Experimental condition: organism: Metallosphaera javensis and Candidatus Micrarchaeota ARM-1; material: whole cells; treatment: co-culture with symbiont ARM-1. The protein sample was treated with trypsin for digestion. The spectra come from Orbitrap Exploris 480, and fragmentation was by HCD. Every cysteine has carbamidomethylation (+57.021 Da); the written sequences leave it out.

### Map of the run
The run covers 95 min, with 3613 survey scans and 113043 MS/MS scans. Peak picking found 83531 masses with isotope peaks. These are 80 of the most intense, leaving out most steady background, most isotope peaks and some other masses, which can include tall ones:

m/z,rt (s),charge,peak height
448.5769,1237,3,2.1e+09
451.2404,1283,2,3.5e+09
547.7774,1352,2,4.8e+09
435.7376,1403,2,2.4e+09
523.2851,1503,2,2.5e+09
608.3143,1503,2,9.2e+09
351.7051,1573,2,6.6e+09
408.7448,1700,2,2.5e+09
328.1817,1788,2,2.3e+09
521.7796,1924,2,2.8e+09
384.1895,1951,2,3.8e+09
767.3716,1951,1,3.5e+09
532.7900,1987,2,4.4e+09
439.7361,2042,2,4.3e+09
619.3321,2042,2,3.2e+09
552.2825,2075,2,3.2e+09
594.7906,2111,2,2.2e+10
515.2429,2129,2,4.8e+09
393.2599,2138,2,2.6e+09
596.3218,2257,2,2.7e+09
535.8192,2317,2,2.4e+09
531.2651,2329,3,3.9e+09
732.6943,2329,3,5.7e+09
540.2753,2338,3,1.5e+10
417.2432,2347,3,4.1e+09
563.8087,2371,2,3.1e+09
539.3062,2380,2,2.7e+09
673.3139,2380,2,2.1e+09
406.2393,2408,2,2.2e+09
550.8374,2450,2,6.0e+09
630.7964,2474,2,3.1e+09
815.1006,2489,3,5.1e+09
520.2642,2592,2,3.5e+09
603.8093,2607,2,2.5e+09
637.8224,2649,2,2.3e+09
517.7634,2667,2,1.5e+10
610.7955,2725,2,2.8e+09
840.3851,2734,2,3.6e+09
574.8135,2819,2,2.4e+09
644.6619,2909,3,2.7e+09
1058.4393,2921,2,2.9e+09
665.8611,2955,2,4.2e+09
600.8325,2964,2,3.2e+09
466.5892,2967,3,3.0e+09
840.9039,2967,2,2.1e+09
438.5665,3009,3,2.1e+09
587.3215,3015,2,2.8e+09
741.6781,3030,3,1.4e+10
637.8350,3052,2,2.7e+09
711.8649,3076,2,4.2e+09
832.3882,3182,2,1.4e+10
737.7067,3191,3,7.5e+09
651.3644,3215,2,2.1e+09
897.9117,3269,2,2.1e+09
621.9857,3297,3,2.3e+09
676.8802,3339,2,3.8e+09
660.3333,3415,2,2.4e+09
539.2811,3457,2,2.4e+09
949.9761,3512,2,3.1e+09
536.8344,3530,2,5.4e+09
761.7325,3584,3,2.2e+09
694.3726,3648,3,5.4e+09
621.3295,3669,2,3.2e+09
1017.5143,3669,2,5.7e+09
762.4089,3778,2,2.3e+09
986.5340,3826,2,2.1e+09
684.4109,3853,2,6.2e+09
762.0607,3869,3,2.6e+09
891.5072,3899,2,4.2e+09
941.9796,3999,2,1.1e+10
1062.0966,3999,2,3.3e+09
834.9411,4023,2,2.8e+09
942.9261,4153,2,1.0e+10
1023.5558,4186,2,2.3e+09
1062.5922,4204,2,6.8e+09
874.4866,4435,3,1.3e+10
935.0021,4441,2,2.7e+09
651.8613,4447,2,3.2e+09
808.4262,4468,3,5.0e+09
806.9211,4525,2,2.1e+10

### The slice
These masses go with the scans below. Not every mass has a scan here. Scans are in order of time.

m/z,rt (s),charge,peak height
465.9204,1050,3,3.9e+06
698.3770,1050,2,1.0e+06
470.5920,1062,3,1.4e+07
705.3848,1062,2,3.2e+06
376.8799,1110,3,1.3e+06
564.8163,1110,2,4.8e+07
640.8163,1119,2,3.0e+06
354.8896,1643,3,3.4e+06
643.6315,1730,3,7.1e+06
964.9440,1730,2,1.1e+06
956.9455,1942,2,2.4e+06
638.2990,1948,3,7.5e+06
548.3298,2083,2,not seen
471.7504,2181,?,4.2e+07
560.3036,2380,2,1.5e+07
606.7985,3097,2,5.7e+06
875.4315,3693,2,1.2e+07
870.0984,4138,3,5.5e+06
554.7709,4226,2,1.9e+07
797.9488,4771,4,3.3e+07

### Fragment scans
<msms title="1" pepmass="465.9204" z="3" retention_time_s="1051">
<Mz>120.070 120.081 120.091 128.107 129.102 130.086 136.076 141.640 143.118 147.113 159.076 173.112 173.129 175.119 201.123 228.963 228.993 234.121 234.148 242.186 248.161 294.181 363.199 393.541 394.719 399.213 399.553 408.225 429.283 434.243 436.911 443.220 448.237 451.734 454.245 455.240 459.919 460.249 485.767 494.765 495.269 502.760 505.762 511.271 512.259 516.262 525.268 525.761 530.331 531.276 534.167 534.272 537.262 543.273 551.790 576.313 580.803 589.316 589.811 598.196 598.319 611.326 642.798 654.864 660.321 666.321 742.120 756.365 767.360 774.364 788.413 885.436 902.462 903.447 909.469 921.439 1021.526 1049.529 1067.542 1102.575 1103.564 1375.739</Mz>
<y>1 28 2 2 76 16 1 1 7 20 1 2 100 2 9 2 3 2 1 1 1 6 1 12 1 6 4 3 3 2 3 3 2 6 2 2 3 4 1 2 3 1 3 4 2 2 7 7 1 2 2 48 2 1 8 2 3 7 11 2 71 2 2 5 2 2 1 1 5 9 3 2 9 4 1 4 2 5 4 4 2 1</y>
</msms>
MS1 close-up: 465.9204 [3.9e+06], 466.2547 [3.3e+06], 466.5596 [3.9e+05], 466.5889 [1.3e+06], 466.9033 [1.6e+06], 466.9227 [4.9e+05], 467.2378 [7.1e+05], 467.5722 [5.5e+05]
Interpreted peaks:
mz,ion
173.129,a2
129.102,y1-18
598.319,y10^2
534.272,y9^2
120.081,immonium F
147.113,y1
130.086,y1-17
589.811,y10-17^2
201.123,b2
551.790,b10^2
525.761,y9-17^2
525.268,y9-18^2
589.316,y10-18^2
294.181,y2
399.213,y10^3
1049.529,y9-18
767.360,y6
654.864,y11^2
1102.575,b10
1067.542,y9
460.249,prec-17^3
505.762,y8^2
436.911,y11^3
408.225,y3
429.283,KGTK[Methyl] internal
459.919,prec-18^3
537.262,y4
455.240,y7^2
494.765,b9^2
485.767,b9-18^2
909.469,y7
242.186,LK internal
543.273,b10-17^2
159.076,GT internal
Candidates, best first:
1. SLKGTK[Methyl]TEENFK (90%)

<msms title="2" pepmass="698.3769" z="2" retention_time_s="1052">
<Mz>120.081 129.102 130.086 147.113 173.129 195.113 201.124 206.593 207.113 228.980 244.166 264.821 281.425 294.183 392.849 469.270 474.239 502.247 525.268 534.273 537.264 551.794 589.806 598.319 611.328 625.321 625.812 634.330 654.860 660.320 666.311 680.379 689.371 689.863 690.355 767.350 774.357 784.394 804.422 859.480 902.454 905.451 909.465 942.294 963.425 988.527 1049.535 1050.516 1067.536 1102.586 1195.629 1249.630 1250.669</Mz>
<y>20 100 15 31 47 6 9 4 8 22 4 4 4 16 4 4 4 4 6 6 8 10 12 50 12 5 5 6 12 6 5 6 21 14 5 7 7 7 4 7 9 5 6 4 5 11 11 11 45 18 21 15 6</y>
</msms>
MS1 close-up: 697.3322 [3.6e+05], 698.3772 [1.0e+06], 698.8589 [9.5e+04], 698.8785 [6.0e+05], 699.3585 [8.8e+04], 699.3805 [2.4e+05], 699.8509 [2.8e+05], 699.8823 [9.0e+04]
Same neutral mass as scan 1, in a different charge state and at about the same time. Shared peaks include scan 1's y2, y4, y6, y7, y9, y9^2, y10^2 and y11^2.
Interpreted peaks:
mz,ion
129.102,y1-18
598.319,y10^2
173.129,a2
1067.536,y9
147.113,y1
689.371,prec-18^2
1195.629,y10
120.081,immonium F
1102.586,b10
294.183,y2
1249.630,b11
130.086,y1-17
689.863,prec-17^2
654.860,y11^2
589.806,y10-17^2
1050.516,y9-17
988.527,b9
1049.535,y9-18
551.794,b10^2
201.124,b2
537.264,y4
859.480,b8
767.350,y6
909.465,y7
534.273,y9^2
525.268,y9-18^2
625.321,b11^2
666.311,y5
244.166,TK[Methyl] internal
502.247,K[Methyl]TEE internal
469.270,b5-18
Candidates, best first:
1. SLKGTK[Methyl]TEENFK (90%)

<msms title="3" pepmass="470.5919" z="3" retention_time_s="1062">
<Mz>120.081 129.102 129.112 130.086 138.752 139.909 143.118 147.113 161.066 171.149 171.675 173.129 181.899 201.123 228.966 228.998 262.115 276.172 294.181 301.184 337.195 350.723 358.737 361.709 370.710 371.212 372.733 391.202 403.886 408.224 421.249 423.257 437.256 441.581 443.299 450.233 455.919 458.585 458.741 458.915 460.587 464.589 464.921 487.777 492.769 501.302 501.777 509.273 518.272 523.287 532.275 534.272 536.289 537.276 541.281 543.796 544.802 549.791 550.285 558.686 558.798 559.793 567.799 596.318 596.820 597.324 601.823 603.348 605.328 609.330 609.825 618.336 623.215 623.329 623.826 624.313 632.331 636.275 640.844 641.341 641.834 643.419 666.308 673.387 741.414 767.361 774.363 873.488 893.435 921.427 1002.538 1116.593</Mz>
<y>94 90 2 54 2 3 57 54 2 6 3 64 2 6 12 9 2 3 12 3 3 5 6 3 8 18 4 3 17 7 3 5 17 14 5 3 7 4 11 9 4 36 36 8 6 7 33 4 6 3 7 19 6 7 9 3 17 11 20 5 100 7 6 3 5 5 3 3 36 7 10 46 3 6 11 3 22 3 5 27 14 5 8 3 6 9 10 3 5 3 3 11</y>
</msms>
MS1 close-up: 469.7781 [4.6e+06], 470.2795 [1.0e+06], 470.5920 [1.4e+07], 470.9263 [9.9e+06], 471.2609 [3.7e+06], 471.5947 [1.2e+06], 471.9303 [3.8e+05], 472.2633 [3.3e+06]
Relative to scan 1, this peptide measures about 14.01 Da heavier. Shared peaks include scan 1's b2, y1, y2, y3, y6 and y9^2. Shifted by that mass, divided by the ion's charge: scan 1's b9^2 to 501.777, b10 to 1116.593, b10^2 to 558.798, y10^2 to 605.328, y10^3 to 403.886.
Interpreted peaks:
mz,ion
558.798,b10^2
120.081,immonium F
129.102,y1-18
173.129,a2
147.113,y1
130.086,y1-17
605.328,y10^2
464.921,prec-17^3
464.589,prec-18^3
501.777,b9^2
632.331,b11^2
550.285,b10-17^2
534.272,y9^2
437.256,b8^2
403.886,y10^3
441.581,y11^3
294.181,y2
549.791,b10-18^2
623.826,b11-17^2
1116.593,b10
767.361,y6
666.308,y5
537.276,y4
501.302,b5
408.224,y3
623.329,b11-18^2
492.769,b9-18^2
201.123,b2
597.324,y10-17^2 13C
596.820,y10-17^2
643.419,b6
443.299,K[Methyl]GTK[Methyl] internal
372.733,b7^2
1002.538,b9
596.318,y10-18^2
276.172,y2-18
391.202,y3-17
Candidates, best first:
1. SLK[Methyl]GTK[Methyl]TEENFK (90%)

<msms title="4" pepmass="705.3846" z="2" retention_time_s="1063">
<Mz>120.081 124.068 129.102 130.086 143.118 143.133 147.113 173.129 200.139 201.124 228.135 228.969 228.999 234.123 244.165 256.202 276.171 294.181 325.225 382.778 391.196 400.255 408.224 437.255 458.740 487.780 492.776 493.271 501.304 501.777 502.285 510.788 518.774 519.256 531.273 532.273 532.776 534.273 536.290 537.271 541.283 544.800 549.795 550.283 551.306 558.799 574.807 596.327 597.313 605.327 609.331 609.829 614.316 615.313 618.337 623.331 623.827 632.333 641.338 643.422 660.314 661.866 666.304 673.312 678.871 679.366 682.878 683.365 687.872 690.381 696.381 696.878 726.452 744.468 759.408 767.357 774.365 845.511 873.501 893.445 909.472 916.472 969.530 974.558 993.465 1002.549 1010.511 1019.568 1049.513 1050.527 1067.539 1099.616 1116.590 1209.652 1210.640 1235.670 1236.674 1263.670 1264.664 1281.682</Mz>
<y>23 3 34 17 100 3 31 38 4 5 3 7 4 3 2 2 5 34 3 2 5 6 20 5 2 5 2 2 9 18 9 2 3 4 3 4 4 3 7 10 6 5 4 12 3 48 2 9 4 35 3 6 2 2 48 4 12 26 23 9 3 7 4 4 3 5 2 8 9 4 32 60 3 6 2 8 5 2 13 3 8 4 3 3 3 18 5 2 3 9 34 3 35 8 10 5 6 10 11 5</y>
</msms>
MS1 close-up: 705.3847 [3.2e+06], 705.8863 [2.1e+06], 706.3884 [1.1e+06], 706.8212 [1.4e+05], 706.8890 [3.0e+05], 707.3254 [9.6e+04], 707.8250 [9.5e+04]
Same neutral mass as scan 3, in a different charge state and at about the same time. Recurring here: scan 3's y1, y2, y3, y4, y5, y6, y9^2 and y10^2.
Interpreted peaks:
mz,ion
696.878,prec-17^2
558.799,b10^2
173.129,a2
1116.590,b10
605.327,y10^2
294.181,y2
1067.539,y9
129.102,y1-18
696.381,prec-18^2
147.113,y1
632.333,b11^2
120.081,immonium F
408.224,y3
501.777,b9^2
1002.549,b9
130.086,y1-17
873.501,b8
550.283,b10-17^2
1264.664,b11 13C
537.271,y4
1263.670,b11
596.327,y10-18^2
501.304,b5
767.357,y6
1209.652,y10
909.472,y7
661.866,y11^2
400.255,b4
1236.674,a11 13C
744.468,b7
276.171,y2-18
391.196,y3-17
1010.511,y8
201.124,b2
437.255,b8^2
1235.670,a11
549.795,b10-18^2
666.304,y5
519.256,y4-18
200.139,K[Methyl]G internal
623.331,b11-18^2
726.452,b7-18
974.558,a9
534.273,y9^2
325.225,b3-18
845.511,a8
244.165,TK[Methyl] internal
256.202,LK[Methyl] internal
492.776,b9-18^2
Candidates, best first:
1. SLK[Methyl]GTK[Methyl]TEENFK (90%)

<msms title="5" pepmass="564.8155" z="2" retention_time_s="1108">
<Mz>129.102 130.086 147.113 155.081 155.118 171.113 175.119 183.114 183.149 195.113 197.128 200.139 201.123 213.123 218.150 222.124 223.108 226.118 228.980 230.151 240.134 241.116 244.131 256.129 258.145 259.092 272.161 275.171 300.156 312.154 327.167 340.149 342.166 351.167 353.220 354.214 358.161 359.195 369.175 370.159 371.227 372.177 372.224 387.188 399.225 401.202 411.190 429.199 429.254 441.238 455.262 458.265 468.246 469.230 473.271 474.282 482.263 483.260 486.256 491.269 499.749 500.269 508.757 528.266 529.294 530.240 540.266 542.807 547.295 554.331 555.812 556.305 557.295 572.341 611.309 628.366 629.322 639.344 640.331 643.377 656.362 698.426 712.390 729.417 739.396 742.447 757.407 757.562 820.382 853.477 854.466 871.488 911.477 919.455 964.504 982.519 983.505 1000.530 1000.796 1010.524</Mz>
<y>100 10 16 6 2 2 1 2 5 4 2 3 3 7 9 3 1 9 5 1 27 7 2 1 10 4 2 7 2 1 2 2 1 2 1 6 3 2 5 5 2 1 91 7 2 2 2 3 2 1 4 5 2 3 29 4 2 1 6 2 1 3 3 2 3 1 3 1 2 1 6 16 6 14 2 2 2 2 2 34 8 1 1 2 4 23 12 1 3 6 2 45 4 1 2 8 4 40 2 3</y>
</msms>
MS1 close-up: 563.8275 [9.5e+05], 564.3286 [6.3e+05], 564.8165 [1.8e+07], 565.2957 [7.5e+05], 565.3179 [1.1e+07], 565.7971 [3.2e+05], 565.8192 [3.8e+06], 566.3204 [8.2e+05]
Interpreted peaks:
mz,ion
129.102,y1-18
372.224,y4
871.488,y9
1000.530,y10
643.377,y7
473.271,y5
240.134,b2-18
742.447,y8
147.113,y1
556.305,prec-17^2
572.341,y6
757.407,b7
130.086,y1-17
258.145,b2
226.118,PGA internal
218.150,y2
982.519,b10
656.362,b6
241.116,b2-17
275.171,y3
387.188,b3
486.256,b4
853.477,y9-18
555.812,prec-18^2
354.214,y4-18
155.081,PG internal
557.295,b5
369.175,b3-18
370.159,b3-17
911.477,b9
739.396,b7-18
455.262,y5-18
259.092,EE internal
983.505,y10-17
540.266,b5-17
200.139,y2-18
529.294,a5
429.199,EEVA internal
469.230,b4-17
358.161,EEV internal
201.123,y2-17
171.113,VA internal
272.161,AVT internal
399.225,EVAV internal
300.156,EVA internal
468.246,b4-18
327.167,TPGA internal
628.366,a6
854.466,b8
340.149,EEV-18 internal
964.504,b10-18
729.417,a7
371.227,VAVT internal
359.195,a3
256.129,TPG internal
554.331,y6-18
230.151,a2
Candidates, best first:
1. KEEVAVTPGAK (99%)

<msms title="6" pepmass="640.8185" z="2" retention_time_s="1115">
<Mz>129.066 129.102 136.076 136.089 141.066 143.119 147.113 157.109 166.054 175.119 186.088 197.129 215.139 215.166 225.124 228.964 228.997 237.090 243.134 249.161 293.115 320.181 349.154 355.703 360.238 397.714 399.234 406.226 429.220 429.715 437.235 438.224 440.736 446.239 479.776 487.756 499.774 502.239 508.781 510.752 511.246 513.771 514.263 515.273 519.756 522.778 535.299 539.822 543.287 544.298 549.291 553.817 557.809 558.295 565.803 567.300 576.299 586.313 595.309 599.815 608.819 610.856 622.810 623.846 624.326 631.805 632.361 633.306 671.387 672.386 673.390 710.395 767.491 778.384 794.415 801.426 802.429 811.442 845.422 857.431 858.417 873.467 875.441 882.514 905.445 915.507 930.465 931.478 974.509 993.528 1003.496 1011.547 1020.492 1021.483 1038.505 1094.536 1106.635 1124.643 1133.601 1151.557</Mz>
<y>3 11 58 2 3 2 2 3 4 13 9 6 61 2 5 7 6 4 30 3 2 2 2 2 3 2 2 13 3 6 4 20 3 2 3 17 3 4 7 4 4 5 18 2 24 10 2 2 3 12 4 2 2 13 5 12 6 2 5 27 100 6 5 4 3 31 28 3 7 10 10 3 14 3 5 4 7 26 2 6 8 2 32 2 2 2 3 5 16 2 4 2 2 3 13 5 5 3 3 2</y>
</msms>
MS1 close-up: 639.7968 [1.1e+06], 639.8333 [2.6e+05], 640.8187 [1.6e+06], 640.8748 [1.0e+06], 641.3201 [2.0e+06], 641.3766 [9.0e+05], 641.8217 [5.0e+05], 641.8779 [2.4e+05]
Interpreted peaks:
mz,ion
608.819,prec-64^2
215.139,a2
136.076,immonium Y
875.441,y7
243.134,b2
811.442,y7-64
519.756,y8^2
438.224,y7^2
514.263,b8-17^2
487.756,y8-64^2
974.509,y8-64
558.295,b9^2
1038.505,y8
406.226,y7-64^2
544.298,y9-64^2
522.778,b8^2
858.417,y7-17
857.431,y7-18
576.299,y9^2
429.715,y7-17^2
225.124,b2-18
513.771,b8-18^2
166.054,y1
549.291,b9-18^2
237.090,y2
511.246,y8-17^2
510.752,y8-18^2
1021.483,y8-17
429.220,y7-18^2
710.395,PNRK[Methyl]EA internal
778.384,y6
1020.492,y8-18
915.507,b7
Candidates, best first:
1. EIYPNRK[Methyl]EAM[Oxidation] (70%)
2. EIYPNR[Methyl]KEAM[Oxidation] (15%)
Too few site-determining ions to place the modification firmly.

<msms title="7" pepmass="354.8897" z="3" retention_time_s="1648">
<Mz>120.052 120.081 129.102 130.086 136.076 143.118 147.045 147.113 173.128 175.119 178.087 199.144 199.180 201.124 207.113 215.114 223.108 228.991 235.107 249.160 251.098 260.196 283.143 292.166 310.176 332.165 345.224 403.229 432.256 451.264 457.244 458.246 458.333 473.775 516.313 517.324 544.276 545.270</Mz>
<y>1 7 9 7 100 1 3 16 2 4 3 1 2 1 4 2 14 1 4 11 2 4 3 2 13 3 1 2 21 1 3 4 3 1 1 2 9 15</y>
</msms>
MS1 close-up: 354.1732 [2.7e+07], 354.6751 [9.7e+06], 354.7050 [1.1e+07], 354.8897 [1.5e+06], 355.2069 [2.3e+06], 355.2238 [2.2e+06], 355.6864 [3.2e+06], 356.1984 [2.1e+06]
Interpreted peaks: no ion series assigned
Candidates, best first: none found

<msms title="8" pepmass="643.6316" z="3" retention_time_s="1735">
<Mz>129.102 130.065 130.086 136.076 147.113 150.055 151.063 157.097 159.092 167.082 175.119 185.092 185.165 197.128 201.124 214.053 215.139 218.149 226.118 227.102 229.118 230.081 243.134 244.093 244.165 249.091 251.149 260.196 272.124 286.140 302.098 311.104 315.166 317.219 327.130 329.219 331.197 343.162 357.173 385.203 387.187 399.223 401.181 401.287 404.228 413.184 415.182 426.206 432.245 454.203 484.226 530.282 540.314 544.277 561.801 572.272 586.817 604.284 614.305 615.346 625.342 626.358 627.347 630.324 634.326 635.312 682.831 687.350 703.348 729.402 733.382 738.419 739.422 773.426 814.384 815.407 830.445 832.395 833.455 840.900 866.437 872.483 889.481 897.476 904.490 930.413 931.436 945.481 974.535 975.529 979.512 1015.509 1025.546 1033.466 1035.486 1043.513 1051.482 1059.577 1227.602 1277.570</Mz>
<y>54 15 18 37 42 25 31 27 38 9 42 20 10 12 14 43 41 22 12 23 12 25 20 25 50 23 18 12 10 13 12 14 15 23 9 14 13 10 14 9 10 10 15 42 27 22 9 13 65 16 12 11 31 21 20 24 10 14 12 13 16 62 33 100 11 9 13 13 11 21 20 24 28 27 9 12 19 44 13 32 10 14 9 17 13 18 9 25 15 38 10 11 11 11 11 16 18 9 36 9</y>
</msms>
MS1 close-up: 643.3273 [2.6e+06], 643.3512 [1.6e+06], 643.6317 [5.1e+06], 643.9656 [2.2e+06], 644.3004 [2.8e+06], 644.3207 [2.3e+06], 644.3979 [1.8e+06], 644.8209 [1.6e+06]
Interpreted peaks:
mz,ion
630.324,y5
129.102,y1-18
832.395,y15-17^2
147.113,y1
159.092,immonium W
1227.602,y11
840.900,y15^2
404.228,y3
249.091,b2
218.149,y2
413.184,PEW internal
729.402,y6
185.092,b2-64
830.445,y7
130.086,y1-17
454.203,STQH internal
201.124,y2-17
682.831,y12^2
614.305,y11^2
1015.509,y9
272.124,b3-64
327.130,PDN internal
Candidates, best first:
1. TM[Oxidation]STQHPDNATVPEWAK (99%)

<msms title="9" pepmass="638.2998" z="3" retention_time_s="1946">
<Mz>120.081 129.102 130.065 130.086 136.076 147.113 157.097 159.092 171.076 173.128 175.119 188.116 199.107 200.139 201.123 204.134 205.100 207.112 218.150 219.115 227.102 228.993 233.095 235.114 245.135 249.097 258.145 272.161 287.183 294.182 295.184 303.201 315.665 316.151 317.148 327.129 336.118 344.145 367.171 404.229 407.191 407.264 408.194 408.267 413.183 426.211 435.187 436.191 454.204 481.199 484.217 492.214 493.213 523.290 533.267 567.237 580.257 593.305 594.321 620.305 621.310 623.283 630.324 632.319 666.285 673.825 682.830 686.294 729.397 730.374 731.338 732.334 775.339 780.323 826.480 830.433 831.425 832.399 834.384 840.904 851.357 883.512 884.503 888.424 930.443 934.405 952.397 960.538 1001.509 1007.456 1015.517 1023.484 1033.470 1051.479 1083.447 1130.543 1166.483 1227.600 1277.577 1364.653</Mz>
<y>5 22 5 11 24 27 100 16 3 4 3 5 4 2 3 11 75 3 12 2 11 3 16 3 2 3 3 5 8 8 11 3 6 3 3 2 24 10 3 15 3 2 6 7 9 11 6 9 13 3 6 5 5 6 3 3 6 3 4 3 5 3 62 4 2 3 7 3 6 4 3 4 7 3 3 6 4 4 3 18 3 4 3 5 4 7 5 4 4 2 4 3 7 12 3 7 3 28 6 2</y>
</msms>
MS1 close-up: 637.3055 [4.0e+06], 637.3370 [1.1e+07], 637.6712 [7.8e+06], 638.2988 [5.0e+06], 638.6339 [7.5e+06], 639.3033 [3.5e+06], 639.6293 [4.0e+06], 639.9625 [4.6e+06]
Compared with scan 8, the neutral mass is about 16.00 Da lighter. The peaks in common include scan 8's y3, y5, y6, y7, y9, y11, y12^2 and y15^2. Moved by the same mass: scan 8's b2 to 233.095.
Interpreted peaks:
mz,ion
205.100,a2
630.324,y5
1227.600,y11
147.113,y1
129.102,y1-18
840.904,y15^2
159.092,immonium W
233.095,b2
404.229,y3
454.204,STQH internal
218.150,y2
130.086,y1-17
413.183,PEW internal
682.830,y12^2
1130.543,y10
729.397,y6
830.433,y7
484.217,PEWA internal
315.665,y5^2
272.161,ATV internal
1015.517,y9
832.399,y15-17^2
673.825,y12-18^2
1166.483,b11-18
367.171,TQH internal
1083.447,b10
533.267,y4
201.123,y2-17
686.294,b6
327.129,PDN internal
200.139,y2-18
1364.653,y12
Candidates, best first:
1. TMSTQHPDNATVPEWAK (99%)

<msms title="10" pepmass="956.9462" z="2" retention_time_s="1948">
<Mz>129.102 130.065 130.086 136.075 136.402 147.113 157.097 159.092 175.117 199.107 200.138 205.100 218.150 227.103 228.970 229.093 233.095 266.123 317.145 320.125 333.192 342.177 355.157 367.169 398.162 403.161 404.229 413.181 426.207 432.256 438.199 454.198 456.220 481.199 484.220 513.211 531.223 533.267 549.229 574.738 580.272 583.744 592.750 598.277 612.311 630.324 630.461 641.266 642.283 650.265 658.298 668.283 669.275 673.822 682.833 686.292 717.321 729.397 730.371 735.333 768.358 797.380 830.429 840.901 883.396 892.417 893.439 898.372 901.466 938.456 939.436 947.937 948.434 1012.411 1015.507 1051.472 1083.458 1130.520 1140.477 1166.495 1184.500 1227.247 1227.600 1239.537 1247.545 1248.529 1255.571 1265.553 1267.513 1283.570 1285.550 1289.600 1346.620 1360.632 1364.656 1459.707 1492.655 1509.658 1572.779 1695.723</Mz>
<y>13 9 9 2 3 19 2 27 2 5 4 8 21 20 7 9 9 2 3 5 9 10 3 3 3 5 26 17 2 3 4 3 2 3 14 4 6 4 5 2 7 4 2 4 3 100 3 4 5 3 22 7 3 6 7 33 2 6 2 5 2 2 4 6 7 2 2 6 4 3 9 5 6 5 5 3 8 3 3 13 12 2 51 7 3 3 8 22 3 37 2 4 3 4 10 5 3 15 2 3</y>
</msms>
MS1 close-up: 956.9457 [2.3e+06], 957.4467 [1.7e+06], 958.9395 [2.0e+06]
The same neutral mass as scan 9, at another charge and at about the same time. The peaks in common include scan 9's y5, y6, y7, y9, y11, y12, y12^2 and y15^2.
Interpreted peaks:
mz,ion
630.324,y5
1227.600,y11
1283.570,b12
686.292,b6
159.092,immonium W
404.229,y3
658.298,a6
1265.553,b12-18
218.150,y2
227.103,PE internal
147.113,y1
413.181,PEW internal
1509.658,b14
484.220,PEWA internal
129.102,y1-18
1166.495,b11-18
1184.500,b11
1364.656,y12
130.086,y1-17
233.095,b2
1255.571,a12
205.100,a2
1083.458,b10
668.283,b6-18
682.833,y12^2
948.434,prec-17^2
729.397,y6
673.822,y12-18^2
898.372,b8
531.223,b5-18
840.901,y15^2
1012.411,b9
403.161,b4-18
642.283,b12^2
1015.507,y9
549.229,b5
199.107,PE-28 internal
947.937,prec-18^2
320.125,b3
200.138,y2-18
830.429,y7
583.744,b11-18^2
901.466,y8
533.267,y4
669.275,b6-17
317.145,STQ internal
367.169,TQH internal
612.311,y5-18
1695.723,b15
1492.655,b14-17
797.380,y14^2
266.123,QH internal
592.750,b11^2
Candidates, best first:
1. TMSTQHPDNATVPEWAK (99%)

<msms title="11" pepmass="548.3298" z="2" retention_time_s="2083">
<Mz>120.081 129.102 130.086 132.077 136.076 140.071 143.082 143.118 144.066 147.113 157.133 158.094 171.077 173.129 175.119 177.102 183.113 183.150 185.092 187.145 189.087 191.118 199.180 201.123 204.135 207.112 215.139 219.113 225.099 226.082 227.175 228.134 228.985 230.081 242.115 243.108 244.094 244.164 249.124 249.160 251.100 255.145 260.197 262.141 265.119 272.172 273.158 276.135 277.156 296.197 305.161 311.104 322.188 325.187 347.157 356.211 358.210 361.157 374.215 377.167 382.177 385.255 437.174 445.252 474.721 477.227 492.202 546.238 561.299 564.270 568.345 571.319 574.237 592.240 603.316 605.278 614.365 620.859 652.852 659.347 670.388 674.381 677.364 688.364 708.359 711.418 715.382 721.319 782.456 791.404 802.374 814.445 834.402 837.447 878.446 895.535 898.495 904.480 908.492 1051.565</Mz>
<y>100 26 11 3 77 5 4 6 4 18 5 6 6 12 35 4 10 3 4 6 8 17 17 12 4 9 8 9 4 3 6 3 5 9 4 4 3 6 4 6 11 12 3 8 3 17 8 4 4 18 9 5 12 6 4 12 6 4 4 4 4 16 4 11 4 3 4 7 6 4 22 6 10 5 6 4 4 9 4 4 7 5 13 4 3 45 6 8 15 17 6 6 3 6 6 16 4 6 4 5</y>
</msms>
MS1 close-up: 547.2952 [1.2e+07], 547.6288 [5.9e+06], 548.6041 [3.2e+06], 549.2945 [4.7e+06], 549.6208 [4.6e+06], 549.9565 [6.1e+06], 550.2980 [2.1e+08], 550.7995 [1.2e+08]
Interpreted peaks:
mz,ion
175.119,y1
296.197,b3-18
895.535,y8
385.255,y3
782.456,y7
173.129,a2
201.123,b2
356.211,y6^2
183.113,b2-18
158.094,y1-17
614.365,y5
Candidates, best first:
1. VTLAPTQPIR (98%)

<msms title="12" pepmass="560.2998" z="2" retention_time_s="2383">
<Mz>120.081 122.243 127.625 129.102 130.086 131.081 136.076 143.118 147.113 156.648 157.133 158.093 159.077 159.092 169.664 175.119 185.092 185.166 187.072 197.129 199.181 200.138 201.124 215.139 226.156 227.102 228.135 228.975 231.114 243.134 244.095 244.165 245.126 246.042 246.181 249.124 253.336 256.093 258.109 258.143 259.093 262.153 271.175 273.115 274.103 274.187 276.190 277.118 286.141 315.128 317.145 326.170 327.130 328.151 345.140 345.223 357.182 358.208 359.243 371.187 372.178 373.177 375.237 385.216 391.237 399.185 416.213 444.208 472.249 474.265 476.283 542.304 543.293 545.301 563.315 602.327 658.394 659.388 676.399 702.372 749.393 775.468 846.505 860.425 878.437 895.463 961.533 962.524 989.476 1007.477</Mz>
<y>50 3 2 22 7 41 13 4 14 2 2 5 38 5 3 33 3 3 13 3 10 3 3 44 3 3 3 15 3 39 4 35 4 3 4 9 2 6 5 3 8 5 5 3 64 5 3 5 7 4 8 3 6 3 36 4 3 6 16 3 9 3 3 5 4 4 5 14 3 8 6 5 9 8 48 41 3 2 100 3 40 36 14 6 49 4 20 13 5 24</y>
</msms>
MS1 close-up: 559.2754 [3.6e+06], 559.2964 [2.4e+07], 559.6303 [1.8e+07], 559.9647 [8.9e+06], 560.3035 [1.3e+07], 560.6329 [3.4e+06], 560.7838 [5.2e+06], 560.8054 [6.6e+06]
Interpreted peaks:
mz,ion
676.399,y6
274.103,b3
563.315,y5
215.139,TL internal
131.081,a2
159.077,b2
775.468,y7
345.140,b4
175.119,y1
961.533,y9
444.208,b5
846.505,y8
187.072,AD internal
545.301,y5-18
317.145,a4
286.141,DAV internal
476.283,y4
256.093,b3-18
358.208,y3-17
327.130,b4-18
416.213,a5
158.093,y1-17
258.109,ADA internal
262.153,y2
245.126,y2-17
658.394,y6-18
375.237,y3
201.124,IS internal
197.129,TL-18 internal
Candidates, best first:
1. SADAVISTLSR (90%)

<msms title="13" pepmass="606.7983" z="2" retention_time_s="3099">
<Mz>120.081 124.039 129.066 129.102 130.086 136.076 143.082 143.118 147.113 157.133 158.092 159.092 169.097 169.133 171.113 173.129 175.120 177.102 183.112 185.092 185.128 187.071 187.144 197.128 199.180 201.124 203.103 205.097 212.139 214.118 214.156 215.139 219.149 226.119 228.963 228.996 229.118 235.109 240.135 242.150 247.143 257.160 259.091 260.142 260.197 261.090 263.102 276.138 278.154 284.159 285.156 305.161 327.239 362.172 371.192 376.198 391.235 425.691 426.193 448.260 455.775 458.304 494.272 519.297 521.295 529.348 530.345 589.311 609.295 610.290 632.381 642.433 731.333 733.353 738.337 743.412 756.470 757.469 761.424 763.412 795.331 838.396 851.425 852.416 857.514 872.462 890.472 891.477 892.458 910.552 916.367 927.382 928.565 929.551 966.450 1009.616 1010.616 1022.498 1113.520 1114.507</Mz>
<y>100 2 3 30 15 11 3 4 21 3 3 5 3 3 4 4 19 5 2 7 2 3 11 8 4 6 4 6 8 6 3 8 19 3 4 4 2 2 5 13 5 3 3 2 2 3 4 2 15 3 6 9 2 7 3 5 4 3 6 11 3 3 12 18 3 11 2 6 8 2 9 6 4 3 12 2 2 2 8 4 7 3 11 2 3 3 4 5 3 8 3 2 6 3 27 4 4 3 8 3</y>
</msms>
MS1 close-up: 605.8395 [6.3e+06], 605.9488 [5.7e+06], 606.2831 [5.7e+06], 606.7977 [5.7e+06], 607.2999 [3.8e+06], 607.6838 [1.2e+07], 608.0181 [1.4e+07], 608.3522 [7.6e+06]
Interpreted peaks:
mz,ion
120.081,immonium F
966.450,y8
219.149,a2
175.120,y1
738.337,y6
494.272,y4
851.425,y7
136.076,immonium Y
609.295,y5
1113.520,y9
362.172,b3
247.143,b2
257.160,y2-17
158.092,y1-17
Candidates, best first:
1. VFDLEDGYVR (99%)

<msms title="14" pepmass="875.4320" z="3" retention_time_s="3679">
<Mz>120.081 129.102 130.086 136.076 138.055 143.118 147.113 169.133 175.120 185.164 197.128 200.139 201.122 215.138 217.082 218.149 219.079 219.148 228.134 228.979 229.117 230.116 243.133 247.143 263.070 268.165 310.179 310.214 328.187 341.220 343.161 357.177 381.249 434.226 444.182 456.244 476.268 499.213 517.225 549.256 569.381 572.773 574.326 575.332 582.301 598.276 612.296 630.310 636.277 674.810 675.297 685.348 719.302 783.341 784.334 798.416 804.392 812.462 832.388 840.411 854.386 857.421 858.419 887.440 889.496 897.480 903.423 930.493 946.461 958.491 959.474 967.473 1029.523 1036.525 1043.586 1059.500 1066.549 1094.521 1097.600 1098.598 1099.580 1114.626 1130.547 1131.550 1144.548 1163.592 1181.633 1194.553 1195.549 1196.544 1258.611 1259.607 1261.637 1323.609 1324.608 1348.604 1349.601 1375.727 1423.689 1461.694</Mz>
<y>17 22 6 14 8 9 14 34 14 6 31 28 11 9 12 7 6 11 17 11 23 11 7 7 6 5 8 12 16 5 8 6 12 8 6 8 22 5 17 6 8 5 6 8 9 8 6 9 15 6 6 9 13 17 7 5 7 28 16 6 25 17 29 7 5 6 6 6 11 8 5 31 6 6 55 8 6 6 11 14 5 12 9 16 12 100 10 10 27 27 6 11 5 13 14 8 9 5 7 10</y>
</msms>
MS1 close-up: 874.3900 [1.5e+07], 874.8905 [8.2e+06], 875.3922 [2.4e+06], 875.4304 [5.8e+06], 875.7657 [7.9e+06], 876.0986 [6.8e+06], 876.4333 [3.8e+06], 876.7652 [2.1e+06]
Interpreted peaks: no ion series assigned
Candidates, best first: unassigned

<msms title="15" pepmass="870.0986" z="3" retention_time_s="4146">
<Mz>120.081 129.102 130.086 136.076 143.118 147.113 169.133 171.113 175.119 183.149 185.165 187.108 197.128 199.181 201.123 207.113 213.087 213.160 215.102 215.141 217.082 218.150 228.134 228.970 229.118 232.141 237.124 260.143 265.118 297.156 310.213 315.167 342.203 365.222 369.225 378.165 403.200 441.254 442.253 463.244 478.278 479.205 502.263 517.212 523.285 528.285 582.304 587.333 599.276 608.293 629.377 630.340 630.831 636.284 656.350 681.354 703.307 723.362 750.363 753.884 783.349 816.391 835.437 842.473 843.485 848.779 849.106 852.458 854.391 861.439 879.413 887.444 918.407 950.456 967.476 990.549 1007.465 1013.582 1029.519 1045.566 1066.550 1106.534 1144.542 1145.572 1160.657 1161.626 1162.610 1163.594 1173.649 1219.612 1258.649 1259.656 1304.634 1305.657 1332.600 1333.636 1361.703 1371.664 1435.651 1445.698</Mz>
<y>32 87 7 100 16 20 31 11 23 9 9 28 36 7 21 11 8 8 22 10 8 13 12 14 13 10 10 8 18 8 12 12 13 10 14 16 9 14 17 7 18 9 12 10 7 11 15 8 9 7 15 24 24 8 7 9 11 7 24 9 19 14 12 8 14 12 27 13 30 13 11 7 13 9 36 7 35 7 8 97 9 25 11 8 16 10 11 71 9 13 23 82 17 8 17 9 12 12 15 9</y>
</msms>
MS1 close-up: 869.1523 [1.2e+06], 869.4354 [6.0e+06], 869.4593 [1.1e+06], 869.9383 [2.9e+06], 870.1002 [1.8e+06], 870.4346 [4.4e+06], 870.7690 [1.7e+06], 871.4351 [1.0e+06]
Interpreted peaks: no ion series assigned
Candidates, best first: none found

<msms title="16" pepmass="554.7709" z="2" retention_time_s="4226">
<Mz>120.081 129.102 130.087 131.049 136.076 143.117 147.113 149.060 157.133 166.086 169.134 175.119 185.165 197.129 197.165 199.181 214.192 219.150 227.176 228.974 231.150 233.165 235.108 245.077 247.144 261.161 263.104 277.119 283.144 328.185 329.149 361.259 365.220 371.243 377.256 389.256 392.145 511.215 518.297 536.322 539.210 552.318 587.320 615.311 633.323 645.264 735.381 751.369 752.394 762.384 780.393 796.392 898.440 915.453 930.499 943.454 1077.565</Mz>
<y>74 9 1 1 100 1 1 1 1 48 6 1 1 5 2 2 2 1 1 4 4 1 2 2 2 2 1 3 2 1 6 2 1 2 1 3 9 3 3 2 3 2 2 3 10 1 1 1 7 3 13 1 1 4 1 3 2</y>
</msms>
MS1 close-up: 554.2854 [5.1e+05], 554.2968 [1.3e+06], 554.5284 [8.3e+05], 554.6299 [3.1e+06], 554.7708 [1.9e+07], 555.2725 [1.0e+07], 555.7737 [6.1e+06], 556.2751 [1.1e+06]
Interpreted peaks:
mz,ion
136.076,immonium Y
120.081,immonium F
166.086,y1
780.393,b6
633.323,b5
392.145,FED internal
752.394,a6
329.149,y2
539.210,FEDF internal
762.384,b6-18
615.311,b5-18
518.297,b4
943.454,b7
277.119,FE internal
389.256,b3
214.192,a2
245.077,ED internal
235.108,DF-28 internal
371.243,b3-18
261.161,LF internal
361.259,a3
233.165,LF-28 internal
263.104,DF internal
Candidates, best first:
1. KLFEDFYF (98%)

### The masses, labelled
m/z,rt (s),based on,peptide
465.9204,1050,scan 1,SLKGTK[Methyl]TEENFK
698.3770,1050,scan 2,SLKGTK[Methyl]TEENFK
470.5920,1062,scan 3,SLK[Methyl]GTK[Methyl]TEENFK
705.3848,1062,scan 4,SLK[Methyl]GTK[Methyl]TEENFK
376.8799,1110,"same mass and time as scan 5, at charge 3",KEEVAVTPGAK
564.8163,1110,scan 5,KEEVAVTPGAK
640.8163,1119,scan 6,EIYPNRK[Methyl]EAM[Oxidation] (site uncertain)
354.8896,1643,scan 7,unassigned
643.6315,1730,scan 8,TM[Oxidation]STQHPDNATVPEWAK
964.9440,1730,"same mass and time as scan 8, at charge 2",TM[Oxidation]STQHPDNATVPEWAK
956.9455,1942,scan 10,TMSTQHPDNATVPEWAK
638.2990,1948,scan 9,TMSTQHPDNATVPEWAK
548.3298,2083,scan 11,VTLAPTQPIR
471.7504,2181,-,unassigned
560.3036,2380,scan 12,SADAVISTLSR
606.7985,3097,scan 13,VFDLEDGYVR
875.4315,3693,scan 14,unassigned
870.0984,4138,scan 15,unassigned
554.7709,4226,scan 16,KLFEDFYF
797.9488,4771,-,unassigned